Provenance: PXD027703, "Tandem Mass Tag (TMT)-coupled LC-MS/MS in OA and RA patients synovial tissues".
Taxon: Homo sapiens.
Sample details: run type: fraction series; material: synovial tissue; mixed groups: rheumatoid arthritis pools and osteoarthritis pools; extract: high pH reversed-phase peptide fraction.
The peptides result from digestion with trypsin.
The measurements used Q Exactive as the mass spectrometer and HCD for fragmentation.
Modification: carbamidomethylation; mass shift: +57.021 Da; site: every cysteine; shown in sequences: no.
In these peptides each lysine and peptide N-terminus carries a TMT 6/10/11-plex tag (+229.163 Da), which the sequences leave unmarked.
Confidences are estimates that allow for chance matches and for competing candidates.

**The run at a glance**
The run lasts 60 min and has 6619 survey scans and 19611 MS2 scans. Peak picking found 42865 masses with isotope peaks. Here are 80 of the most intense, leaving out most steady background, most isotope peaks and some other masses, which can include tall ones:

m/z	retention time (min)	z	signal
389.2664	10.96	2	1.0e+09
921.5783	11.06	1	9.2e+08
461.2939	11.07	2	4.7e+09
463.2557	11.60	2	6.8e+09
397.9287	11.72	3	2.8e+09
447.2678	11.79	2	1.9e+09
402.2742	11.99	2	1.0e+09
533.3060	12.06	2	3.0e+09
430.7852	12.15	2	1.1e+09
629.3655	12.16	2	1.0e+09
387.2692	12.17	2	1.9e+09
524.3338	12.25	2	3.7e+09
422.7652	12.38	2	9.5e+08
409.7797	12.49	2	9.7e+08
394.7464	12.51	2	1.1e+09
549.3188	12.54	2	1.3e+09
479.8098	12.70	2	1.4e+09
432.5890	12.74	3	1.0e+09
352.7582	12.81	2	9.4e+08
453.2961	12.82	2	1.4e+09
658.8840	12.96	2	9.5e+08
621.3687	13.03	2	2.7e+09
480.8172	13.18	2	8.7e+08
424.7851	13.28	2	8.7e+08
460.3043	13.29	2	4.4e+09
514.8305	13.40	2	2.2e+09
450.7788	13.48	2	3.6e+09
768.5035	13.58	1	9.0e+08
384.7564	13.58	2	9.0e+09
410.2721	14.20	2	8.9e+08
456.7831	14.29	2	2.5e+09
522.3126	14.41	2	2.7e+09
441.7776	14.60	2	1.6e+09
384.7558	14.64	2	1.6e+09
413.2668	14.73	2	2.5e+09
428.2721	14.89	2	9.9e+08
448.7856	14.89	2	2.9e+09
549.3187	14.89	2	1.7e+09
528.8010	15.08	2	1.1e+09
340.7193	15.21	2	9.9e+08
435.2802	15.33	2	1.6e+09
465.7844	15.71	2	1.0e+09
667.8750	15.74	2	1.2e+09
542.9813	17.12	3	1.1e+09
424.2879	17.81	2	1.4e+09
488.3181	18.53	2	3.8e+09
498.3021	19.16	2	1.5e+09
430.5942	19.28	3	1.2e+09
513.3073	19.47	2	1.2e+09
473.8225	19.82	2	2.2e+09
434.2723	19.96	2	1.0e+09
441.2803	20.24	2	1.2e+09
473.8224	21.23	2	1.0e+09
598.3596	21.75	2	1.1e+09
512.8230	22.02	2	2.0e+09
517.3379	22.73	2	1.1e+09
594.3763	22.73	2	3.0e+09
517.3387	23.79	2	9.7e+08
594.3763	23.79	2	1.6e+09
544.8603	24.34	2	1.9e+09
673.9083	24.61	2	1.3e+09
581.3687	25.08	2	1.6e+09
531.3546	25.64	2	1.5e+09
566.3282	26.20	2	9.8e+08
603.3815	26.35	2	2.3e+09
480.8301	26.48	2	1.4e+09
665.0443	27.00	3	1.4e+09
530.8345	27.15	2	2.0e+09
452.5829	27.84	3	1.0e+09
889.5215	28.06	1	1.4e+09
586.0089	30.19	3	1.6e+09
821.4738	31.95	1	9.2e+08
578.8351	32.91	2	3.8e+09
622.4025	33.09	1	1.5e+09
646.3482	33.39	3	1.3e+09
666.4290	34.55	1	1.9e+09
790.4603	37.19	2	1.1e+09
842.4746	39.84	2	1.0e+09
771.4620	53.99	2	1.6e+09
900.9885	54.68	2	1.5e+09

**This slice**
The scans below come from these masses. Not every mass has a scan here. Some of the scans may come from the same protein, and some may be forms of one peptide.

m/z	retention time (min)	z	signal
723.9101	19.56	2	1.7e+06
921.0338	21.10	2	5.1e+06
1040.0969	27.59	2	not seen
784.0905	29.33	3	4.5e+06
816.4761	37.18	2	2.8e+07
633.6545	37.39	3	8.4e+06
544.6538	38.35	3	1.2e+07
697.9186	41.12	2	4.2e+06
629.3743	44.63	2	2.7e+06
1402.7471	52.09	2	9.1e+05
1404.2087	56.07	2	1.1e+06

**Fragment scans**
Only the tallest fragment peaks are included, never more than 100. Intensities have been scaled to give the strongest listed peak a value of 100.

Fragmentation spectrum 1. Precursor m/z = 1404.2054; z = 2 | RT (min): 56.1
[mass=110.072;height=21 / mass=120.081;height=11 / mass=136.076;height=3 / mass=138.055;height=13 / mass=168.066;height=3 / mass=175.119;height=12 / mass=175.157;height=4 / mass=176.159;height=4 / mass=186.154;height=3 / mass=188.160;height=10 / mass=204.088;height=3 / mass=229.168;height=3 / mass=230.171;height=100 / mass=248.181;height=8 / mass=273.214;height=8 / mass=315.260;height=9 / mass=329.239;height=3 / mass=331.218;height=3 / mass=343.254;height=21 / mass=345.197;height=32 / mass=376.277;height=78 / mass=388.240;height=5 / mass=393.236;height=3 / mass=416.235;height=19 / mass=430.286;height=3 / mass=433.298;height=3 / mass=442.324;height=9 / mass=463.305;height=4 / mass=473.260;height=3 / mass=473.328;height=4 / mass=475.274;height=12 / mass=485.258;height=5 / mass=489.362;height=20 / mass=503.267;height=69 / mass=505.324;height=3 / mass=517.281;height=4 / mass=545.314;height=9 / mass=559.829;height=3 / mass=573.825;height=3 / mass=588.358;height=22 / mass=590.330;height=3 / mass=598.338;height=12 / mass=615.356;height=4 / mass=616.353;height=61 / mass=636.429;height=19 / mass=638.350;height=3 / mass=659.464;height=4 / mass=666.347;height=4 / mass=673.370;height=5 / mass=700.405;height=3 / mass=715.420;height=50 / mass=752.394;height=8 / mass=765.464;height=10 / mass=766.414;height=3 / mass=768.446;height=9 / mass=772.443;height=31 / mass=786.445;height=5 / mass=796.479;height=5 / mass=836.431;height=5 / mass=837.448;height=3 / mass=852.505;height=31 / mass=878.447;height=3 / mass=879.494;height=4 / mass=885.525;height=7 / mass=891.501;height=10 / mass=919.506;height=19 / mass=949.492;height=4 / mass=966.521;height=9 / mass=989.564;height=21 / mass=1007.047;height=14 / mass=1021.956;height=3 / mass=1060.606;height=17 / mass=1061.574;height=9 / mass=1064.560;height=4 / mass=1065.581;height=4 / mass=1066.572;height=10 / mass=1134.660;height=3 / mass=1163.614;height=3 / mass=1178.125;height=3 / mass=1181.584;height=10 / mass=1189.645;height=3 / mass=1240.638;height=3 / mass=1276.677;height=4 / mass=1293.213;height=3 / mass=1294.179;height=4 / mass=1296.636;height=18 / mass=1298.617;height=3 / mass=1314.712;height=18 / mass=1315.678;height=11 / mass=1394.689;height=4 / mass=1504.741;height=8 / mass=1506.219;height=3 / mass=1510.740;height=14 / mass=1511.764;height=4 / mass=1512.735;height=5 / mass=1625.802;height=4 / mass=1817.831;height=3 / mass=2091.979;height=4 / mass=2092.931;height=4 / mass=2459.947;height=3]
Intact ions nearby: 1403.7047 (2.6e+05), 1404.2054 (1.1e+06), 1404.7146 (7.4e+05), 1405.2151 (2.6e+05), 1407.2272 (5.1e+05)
Peptide matches:
1. DASIVGFFDDSFSEAHSEFLK selected as M+1	99%
Ions assigned:
110.07,imm. H
120.08,imm. F
230.17,tag ion
345.20,b1
376.28,y1
388.24,a2
416.24,b2
475.27,a3
485.26,b3-18
489.36,y2
503.27,b3
588.36,a4
598.34,b4-18
616.35,b4
636.43,y3
715.42,b5
772.44,b6
852.51,y5
919.51,b7
989.56,y6
1060.61,y7
1066.57,b8
1189.65,y8
1276.68,y9
1296.64,b10
1394.69,precursor-18(2+)
1512.74,b12-18
1625.80,y12
1817.83,b15
2091.98,y16

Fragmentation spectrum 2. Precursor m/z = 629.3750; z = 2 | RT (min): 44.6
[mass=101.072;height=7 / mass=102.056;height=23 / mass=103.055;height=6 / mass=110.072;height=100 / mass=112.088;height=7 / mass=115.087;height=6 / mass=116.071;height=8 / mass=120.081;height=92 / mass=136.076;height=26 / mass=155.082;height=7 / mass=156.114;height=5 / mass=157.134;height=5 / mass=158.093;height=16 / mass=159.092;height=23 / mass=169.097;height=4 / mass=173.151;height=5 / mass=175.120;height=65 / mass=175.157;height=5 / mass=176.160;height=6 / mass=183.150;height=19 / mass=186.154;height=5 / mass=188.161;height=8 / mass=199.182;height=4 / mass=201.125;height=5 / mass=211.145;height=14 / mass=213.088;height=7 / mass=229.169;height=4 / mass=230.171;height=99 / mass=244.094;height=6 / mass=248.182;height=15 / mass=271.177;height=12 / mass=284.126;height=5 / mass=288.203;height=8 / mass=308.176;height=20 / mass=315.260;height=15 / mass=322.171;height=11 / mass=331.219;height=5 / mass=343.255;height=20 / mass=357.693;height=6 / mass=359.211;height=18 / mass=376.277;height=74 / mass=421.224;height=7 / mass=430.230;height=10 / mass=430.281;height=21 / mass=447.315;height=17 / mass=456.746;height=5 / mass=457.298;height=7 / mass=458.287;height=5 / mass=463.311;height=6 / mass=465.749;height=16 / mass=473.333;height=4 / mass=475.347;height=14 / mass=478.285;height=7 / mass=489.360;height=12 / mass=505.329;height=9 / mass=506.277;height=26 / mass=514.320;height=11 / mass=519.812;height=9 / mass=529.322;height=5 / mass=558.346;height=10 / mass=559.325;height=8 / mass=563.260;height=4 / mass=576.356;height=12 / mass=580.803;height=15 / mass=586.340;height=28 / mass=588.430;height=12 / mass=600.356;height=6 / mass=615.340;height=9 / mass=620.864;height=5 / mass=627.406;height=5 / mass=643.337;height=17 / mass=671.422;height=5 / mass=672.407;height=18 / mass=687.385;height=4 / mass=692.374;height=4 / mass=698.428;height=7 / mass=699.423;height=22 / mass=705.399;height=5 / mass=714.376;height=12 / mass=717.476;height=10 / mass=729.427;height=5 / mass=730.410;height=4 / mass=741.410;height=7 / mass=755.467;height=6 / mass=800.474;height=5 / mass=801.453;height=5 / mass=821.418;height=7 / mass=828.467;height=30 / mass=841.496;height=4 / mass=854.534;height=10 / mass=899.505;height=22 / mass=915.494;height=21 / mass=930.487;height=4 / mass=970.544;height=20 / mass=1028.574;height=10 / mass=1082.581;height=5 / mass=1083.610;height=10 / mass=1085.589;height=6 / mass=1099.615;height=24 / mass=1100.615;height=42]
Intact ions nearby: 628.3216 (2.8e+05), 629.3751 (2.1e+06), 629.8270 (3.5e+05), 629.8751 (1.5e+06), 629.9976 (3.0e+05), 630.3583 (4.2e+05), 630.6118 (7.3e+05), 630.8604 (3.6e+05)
Peptide matches:
1. LNEIEAALR	99%
Ions assigned:
102.06,imm. E
112.09,imm. R-17
158.09,y1-17
175.12,y1
230.17,tag ion
271.18,y2-17
288.20,y2
315.26,a1
343.26,b1
430.28,y4
457.30,b2
558.35,a3
559.33,y5
586.34,b3
620.86,precursor-17(2+)
672.41,y6
699.42,b4
800.47,a5
801.45,y7
828.47,b5
899.51,b6
915.49,y8
970.54,b7

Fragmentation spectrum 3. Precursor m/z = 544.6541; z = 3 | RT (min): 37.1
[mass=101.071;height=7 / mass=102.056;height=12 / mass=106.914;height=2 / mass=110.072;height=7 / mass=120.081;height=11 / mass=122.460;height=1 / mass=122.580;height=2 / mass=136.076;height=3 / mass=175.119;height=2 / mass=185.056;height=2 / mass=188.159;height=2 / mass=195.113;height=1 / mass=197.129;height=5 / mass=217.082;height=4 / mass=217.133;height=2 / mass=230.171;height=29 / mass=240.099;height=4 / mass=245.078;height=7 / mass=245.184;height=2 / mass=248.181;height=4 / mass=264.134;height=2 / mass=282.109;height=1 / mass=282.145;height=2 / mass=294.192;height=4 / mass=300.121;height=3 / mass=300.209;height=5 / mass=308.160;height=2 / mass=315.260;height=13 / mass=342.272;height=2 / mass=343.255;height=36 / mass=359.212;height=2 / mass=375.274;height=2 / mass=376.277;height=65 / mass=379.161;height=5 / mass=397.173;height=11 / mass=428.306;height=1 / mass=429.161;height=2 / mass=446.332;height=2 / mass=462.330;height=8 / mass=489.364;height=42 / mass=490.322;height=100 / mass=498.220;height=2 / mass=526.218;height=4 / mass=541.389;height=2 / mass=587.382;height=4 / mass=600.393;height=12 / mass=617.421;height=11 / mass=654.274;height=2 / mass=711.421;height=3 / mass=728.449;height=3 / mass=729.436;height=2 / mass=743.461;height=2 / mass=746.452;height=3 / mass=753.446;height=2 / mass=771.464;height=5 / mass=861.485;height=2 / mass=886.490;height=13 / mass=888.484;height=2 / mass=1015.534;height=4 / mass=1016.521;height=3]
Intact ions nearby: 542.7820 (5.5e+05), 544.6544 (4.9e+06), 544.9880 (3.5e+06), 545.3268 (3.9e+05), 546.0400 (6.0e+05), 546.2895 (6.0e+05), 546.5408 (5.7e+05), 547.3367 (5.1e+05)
Peptide matches:
1. IFPPSDEQLK	99%
Ions assigned:
101.07,imm. Q
102.06,imm. E
120.08,imm. F
195.11,internal-PP
217.08,internal-DE-28
230.17,tag ion
245.08,internal-DE
245.18,y2(2+)
264.13,internal-PPS-18
282.11,internal-PSD-18
282.15,internal-PPS
300.12,internal-PSD
315.26,a1
343.26,b1
376.28,y1
397.17,internal-PPSD
429.16,internal-PSDE
462.33,a2
489.36,y2
490.32,b2
526.22,internal-PPSDE
587.38,b3
600.39,y3-17
617.42,y3
654.27,internal-PPSDEQ
728.45,y4-18
729.44,y4-17
753.45,b5-18
771.46,b5
861.49,y5
886.49,b6
1015.53,b7

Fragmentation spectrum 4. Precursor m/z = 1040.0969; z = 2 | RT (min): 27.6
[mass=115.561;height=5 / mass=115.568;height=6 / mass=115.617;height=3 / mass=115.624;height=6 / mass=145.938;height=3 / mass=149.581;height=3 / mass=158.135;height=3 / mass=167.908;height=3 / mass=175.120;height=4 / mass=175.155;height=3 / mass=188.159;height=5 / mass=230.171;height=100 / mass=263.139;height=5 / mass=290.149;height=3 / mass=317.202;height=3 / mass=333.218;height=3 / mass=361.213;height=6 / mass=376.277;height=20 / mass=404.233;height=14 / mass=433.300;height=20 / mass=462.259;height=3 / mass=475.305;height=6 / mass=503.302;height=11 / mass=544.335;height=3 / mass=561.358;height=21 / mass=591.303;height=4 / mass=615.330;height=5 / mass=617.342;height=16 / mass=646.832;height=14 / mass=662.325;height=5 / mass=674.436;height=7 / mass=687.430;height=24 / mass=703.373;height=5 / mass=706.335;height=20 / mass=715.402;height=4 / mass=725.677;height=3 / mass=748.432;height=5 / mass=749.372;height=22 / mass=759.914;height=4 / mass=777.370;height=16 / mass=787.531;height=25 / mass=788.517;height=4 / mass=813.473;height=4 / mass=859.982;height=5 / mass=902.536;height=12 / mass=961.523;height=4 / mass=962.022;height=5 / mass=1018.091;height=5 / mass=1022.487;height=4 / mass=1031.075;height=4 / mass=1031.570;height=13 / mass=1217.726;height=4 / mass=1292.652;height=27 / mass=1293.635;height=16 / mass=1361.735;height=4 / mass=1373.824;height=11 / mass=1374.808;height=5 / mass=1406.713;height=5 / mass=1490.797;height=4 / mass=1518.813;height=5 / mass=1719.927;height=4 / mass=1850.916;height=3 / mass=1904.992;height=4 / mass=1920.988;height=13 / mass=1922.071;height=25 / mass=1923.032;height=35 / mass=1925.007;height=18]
Peptide matches:
1. MTEDNKDLIQGK	99%
Ions assigned:
230.17,tag ion
333.22,a1
361.21,b1
376.28,y1
433.30,y2
462.26,b2
544.34,y3-17
561.36,y3
591.30,b3
646.83,b7(2+)
674.44,y4
687.43,y8(2+)
703.37,b8(2+)
706.34,b4
759.91,b9(2+)
787.53,y5
859.98,y11(2+)
902.54,y6
1031.08,precursor-18(2+)
1031.57,precursor-17(2+)
1292.65,b7
1373.82,y8
1518.81,b9

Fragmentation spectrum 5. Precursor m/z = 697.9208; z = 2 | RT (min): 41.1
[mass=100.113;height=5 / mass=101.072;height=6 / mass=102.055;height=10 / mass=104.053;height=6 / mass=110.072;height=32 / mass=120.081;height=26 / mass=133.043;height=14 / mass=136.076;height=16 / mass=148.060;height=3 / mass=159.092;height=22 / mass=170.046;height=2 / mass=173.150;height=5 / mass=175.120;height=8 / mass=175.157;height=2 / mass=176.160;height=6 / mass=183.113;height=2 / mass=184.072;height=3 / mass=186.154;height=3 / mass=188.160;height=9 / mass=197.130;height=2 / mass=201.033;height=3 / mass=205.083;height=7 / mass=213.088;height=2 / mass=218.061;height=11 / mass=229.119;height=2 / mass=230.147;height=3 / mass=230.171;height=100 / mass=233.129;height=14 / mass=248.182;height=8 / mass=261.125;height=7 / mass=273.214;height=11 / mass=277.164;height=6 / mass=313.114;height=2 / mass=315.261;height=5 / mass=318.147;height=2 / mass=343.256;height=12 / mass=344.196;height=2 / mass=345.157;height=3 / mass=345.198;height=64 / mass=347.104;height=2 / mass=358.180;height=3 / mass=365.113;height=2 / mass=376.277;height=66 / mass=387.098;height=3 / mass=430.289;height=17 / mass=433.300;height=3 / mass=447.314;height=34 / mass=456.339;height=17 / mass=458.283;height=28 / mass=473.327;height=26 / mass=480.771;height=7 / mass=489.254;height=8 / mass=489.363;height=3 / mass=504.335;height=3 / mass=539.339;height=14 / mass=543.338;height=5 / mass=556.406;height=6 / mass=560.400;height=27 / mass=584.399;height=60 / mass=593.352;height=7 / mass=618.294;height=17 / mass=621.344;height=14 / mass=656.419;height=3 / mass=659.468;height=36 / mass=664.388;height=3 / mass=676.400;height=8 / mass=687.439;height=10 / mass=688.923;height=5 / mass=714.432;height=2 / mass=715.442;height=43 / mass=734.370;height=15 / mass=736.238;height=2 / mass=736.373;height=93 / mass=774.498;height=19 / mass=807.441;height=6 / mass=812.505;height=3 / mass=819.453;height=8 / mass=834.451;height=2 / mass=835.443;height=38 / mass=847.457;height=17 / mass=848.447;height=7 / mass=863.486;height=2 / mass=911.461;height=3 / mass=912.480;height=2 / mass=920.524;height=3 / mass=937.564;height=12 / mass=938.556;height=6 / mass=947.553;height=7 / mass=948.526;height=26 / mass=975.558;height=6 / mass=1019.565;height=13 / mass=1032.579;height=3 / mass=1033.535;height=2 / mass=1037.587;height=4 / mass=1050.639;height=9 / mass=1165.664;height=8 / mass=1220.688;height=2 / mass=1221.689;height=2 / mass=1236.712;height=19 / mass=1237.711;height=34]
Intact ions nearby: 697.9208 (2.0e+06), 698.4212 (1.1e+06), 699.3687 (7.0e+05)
Peptide matches:
1. DLYDVLAK	99%
Ions assigned:
136.08,imm. Y
230.17,tag ion
345.20,b1
376.28,y1
430.29,a2
447.31,y2
458.28,b2
560.40,y3
593.35,a3
621.34,b3
659.47,y4
736.37,b4
774.50,y5
835.44,b5
920.52,y6-17
937.56,y6
948.53,b6
1019.57,b7
1050.64,y7

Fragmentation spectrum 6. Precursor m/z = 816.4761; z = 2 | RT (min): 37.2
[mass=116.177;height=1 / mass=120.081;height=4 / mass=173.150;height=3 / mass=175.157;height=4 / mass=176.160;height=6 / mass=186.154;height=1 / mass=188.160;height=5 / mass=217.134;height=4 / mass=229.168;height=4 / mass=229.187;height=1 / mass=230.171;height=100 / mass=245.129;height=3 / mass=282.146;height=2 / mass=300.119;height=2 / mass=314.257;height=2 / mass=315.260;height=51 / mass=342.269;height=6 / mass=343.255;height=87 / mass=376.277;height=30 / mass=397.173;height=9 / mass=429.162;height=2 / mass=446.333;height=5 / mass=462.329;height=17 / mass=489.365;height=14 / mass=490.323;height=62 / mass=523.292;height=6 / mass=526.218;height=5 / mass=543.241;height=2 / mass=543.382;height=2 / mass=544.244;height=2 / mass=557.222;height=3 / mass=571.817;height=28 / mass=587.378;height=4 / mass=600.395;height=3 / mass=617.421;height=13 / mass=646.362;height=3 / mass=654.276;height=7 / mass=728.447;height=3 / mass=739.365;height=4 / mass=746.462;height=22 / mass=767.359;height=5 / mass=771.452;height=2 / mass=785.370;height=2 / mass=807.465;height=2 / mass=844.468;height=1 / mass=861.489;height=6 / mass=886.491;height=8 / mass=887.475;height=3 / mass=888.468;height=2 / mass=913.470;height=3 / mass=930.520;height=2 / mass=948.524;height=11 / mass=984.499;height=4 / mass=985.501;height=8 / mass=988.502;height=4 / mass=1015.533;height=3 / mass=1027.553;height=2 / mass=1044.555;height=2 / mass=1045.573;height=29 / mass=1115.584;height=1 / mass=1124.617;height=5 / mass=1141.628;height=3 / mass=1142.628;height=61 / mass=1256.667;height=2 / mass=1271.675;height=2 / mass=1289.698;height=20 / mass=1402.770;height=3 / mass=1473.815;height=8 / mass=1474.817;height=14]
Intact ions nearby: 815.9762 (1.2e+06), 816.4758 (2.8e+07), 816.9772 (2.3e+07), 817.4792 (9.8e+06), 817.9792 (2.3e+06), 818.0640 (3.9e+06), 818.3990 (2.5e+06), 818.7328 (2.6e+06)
The same neutral mass as scan 3, in a different charge state and at about the same time. Shared peaks include that scan's b2, b3, b6, b7, y1, y2, y3 and y5.
Peptide matches:
1. IFPPSDEQLK	99%
Ions assigned:
120.08,imm. F
217.13,internal-FP-28
230.17,tag ion
245.13,internal-FP
282.15,internal-PPS
300.12,internal-PSD
315.26,a1
343.26,b1
376.28,y1
397.17,internal-PPSD
429.16,internal-PSDE
462.33,a2
489.37,y2
490.32,b2
523.29,y7(2+)
526.22,internal-PPSDE
557.22,internal-PSDEQ
571.82,y8(2+)
587.38,b3
600.40,y3-17
617.42,y3
654.28,internal-PPSDEQ
728.45,y4-18
746.46,y4
807.47,precursor-18(2+)
844.47,y5-17
861.49,y5
886.49,b6
930.52,y6-18
948.52,y6
1015.53,b7
1027.55,y7-18
1045.57,y7
1124.62,y8-18
1142.63,y8
1256.67,b9
1271.68,y9-18
1289.70,y9

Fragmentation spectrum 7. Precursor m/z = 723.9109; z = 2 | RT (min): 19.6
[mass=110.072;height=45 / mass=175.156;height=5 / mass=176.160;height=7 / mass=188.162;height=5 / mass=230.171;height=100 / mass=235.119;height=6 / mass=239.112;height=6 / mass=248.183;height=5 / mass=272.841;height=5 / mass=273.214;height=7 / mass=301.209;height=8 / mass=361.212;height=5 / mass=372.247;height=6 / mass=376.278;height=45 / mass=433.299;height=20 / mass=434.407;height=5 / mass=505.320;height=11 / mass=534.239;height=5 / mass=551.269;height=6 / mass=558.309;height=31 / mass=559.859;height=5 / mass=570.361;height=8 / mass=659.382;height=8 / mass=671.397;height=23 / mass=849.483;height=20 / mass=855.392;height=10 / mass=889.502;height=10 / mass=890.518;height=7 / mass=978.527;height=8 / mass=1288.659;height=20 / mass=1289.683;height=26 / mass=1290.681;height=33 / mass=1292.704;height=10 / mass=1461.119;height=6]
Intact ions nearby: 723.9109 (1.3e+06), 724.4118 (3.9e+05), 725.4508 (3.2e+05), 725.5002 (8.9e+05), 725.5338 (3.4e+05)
Peptide matches:
1. AAADFATHGK	99%
Ions assigned:
110.07,imm. H
230.17,tag ion
273.21,a1
301.21,b1
372.25,b2
376.28,y1
433.30,y2
558.31,b4
570.36,y3
671.40,y4
889.50,y6

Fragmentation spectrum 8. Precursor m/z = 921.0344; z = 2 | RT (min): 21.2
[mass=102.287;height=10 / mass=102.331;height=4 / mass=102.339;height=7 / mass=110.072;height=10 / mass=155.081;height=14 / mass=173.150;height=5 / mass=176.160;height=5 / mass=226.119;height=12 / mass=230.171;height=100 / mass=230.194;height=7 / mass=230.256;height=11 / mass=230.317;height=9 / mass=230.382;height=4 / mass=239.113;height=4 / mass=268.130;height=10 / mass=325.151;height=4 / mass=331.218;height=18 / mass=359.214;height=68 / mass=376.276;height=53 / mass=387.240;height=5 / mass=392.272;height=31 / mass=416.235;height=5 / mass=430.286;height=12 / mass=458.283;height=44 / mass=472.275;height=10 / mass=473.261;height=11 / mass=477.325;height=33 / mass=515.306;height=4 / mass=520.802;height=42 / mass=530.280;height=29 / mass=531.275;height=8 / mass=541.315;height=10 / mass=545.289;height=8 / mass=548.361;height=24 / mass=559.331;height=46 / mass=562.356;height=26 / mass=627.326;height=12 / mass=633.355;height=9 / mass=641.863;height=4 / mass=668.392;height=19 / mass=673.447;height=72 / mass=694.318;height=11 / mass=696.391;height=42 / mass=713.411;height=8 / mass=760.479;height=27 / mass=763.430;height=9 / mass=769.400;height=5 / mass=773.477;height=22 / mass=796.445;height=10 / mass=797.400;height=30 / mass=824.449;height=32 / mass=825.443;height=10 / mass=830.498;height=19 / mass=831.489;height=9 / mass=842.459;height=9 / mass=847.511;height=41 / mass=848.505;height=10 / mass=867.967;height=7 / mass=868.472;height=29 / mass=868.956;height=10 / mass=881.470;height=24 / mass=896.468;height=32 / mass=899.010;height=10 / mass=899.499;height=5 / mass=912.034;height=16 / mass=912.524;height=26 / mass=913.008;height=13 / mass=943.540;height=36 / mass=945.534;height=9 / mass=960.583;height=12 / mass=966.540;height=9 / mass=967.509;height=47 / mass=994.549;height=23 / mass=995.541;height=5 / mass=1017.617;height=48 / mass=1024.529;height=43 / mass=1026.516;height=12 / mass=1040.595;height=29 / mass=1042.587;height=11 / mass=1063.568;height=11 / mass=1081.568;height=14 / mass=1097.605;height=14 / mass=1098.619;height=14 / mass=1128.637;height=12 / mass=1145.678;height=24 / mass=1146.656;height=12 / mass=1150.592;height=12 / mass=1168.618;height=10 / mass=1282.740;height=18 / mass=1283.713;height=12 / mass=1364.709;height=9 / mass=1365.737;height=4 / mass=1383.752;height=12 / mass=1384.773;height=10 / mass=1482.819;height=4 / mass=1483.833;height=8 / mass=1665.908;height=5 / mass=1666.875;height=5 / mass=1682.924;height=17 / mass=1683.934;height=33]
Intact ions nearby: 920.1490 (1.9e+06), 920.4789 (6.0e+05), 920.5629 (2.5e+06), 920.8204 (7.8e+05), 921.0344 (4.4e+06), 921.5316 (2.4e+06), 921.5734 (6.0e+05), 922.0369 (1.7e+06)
Peptide matches:
1. EVTHQGLSSPVTK	99%
Ions assigned:
110.07,imm. H
230.17,tag ion
239.11,internal-TH
331.22,a1
359.21,b1
376.28,y1
430.29,a2
458.28,b2
477.33,y2
541.32,b3-18
559.33,b3
633.36,y10-17(2+)
668.39,a4
673.45,y4
696.39,b4
760.48,y5
824.45,b5
847.51,y6
881.47,b6
912.03,precursor-18(2+)
912.52,precursor-17(2+)
994.55,b7
1017.62,y8
1063.57,b8-18
1145.68,y9
1168.62,b9
1282.74,y10

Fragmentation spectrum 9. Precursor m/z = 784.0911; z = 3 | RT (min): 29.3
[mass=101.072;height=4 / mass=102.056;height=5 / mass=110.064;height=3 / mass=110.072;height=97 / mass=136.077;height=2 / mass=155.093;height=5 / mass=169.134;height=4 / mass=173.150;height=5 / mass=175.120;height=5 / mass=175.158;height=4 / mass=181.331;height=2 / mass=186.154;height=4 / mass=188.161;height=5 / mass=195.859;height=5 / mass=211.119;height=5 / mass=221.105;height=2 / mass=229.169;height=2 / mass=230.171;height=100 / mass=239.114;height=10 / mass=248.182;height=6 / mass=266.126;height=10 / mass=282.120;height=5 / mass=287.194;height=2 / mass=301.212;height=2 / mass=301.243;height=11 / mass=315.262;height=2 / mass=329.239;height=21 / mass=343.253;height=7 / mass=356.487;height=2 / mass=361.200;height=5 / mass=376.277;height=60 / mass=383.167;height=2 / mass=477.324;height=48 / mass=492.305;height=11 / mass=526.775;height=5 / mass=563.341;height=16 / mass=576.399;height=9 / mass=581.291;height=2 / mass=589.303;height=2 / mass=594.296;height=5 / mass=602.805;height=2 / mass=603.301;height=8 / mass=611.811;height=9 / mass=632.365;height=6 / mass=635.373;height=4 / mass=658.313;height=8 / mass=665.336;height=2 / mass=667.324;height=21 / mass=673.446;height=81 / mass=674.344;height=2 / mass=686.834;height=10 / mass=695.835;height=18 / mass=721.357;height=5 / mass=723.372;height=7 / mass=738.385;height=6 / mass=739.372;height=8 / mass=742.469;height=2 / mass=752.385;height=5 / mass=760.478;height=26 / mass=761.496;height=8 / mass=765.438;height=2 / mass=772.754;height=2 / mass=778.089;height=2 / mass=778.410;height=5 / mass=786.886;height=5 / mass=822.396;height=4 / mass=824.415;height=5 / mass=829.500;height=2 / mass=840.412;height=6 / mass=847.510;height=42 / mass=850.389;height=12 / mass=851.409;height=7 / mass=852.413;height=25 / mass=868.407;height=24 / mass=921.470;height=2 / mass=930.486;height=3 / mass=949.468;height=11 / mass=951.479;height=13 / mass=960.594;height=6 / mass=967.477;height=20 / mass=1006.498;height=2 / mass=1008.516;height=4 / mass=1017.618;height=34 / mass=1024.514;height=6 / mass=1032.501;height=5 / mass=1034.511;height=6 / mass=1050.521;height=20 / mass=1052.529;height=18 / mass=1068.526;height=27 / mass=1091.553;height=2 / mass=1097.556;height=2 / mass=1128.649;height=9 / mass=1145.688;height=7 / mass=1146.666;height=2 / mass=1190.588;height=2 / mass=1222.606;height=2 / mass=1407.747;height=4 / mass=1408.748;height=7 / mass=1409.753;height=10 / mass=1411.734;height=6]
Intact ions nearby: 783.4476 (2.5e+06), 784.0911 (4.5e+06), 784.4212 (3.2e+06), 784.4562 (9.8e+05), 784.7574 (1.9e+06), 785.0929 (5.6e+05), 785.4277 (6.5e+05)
Compared with scan 8, the neutral mass is about 509.20 Da heavier. The peaks in common include scan 8's y1, y2, y4, y5, y6 and y8.
Peptide matches:
1. VYACEVTH(+15.99)QGLSSPVTK	65%
Ions assigned:
101.07,imm. Q
102.06,imm. E
110.07,imm. H
136.08,imm. Y
230.17,tag ion
282.12,internal-H(+15.99)Q
301.24,a1
329.24,b1
376.28,y1
383.17,internal-TH(+15.99)Q
477.32,y2
492.31,b2
563.34,b3
576.40,y3
594.30,b8-18(2+)
603.30,b8(2+)
658.31,b9-18(2+)
667.32,b9(2+)
673.45,y4
686.83,b10-18(2+)
695.84,b10(2+)
723.37,b4
742.47,y5-18
752.39,b11(2+)
760.48,y5
778.09,precursor-18(3+)
778.41,precursor-17(3+)
786.89,b12-18(2+)
824.42,a5
829.50,y6-18
847.51,y6
852.41,b5
921.47,y15-17(2+)
951.48,b6
960.59,y7
1017.62,y8
1034.51,b7-18
1052.53,b7
1128.65,y9-17

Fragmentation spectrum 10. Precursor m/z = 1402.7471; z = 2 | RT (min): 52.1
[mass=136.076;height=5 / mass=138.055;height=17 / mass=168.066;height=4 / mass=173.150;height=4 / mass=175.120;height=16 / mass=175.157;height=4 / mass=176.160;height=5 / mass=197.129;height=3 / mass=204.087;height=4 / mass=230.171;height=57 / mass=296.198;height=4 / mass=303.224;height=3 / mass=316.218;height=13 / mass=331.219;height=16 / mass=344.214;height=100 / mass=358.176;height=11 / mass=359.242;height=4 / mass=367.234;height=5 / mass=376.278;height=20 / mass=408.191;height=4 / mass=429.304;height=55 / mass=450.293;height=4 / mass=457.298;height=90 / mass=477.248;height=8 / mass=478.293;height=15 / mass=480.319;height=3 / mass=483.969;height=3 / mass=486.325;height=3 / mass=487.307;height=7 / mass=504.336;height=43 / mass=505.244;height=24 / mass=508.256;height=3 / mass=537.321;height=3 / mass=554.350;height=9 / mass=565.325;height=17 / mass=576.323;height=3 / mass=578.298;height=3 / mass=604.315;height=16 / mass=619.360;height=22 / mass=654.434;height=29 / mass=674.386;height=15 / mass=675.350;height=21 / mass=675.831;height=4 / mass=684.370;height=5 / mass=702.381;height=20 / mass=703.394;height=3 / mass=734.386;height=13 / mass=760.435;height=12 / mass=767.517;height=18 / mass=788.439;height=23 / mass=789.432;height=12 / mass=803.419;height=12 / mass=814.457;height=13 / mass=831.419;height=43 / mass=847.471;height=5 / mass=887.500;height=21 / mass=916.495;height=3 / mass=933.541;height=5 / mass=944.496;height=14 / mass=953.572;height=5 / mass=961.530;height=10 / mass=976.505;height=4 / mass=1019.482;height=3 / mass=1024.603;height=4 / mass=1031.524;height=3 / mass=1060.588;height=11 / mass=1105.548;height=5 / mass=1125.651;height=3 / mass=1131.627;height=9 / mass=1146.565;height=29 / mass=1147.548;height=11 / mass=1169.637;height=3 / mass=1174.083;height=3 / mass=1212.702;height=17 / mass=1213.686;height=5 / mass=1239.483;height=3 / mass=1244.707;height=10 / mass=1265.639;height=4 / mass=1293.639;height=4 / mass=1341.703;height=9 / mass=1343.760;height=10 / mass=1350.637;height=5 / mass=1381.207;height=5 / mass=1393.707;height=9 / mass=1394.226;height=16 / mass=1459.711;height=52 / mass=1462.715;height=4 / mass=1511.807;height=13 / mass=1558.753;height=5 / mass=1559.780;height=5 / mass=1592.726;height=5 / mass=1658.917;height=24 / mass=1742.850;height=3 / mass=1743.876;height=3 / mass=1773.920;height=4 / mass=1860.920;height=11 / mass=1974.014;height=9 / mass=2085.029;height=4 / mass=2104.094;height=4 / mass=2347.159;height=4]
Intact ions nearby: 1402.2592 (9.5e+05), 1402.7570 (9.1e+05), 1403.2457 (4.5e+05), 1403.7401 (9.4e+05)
Peptide matches:
1. TFSHELSDFGLESTAGEIPVVAIR	99%
Ions assigned:
175.12,y1
230.17,tag ion
296.20,internal-PVV
303.22,a1
331.22,b1
359.24,y3
367.23,internal-PVVA
450.29,a2
478.29,b2
480.32,internal-PVVAI
537.32,a3
565.33,b3
654.43,y6
674.39,a4
684.37,b4-18
702.38,b4
767.52,y7
831.42,b5
944.50,b6
953.57,y9
1019.48,b17(2+)
1024.60,y10
1031.52,b7
1125.65,y11
1146.57,b8
1174.08,b20(2+)
1212.70,y12
1265.64,a9
1293.64,b9
1350.64,b10
1393.71,precursor-18(2+)
1394.23,precursor-17(2+)
1658.92,y16
1773.92,y17
2347.16,b20

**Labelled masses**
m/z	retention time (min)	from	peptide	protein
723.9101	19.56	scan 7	AAADFATHGK	MICAL1
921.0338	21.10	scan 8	EVTHQGLSSPVTK	Immunoglobulin kappa light chain (P0DOX7) (or a close relative)
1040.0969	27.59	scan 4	MTEDNKDLIQGK	PDIA3
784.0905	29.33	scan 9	VYACEVTH(+15.99)QGLSSPVTK (uncertain)	Immunoglobulin kappa light chain (P0DOX7) (or a close relative), if the peptide is right
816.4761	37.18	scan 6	IFPPSDEQLK	Immunoglobulin kappa light chain (P0DOX7) (or a close relative)
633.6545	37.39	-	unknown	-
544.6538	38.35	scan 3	IFPPSDEQLK	Immunoglobulin kappa light chain (P0DOX7) (or a close relative)
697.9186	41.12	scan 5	DLYDVLAK	MICAL1
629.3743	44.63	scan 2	LNEIEAALR	MICAL1
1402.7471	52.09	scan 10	TFSHELSDFGLESTAGEIPVVAIR	PDIA3
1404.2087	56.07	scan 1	DASIVGFFDDSFSEAHSEFLK selected as M+1	PDIA3

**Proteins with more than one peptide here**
- Scans 1, 4 and 10: 3 peptides of Protein disulfide-isomerase A3 (PDIA3, P30101). These scans cover residues 153-173, 247-258 and 306-329 of its 505 residues.
- Scans 2, 5 and 7: 3 peptides of [F-actin]-monooxygenase MICAL1 (MICAL1, Q8TDZ2). These scans cover residues 336-345, 481-488 and 935-943 of its 1067 residues.
- Scans 3, 6 and 8: 2 peptides of Immunoglobulin kappa light chain (P0DOX7). These scans cover residues 117-126 and 195-207 of its 214 residues. Each could also come from a close relative. Scan 9 may belong here too.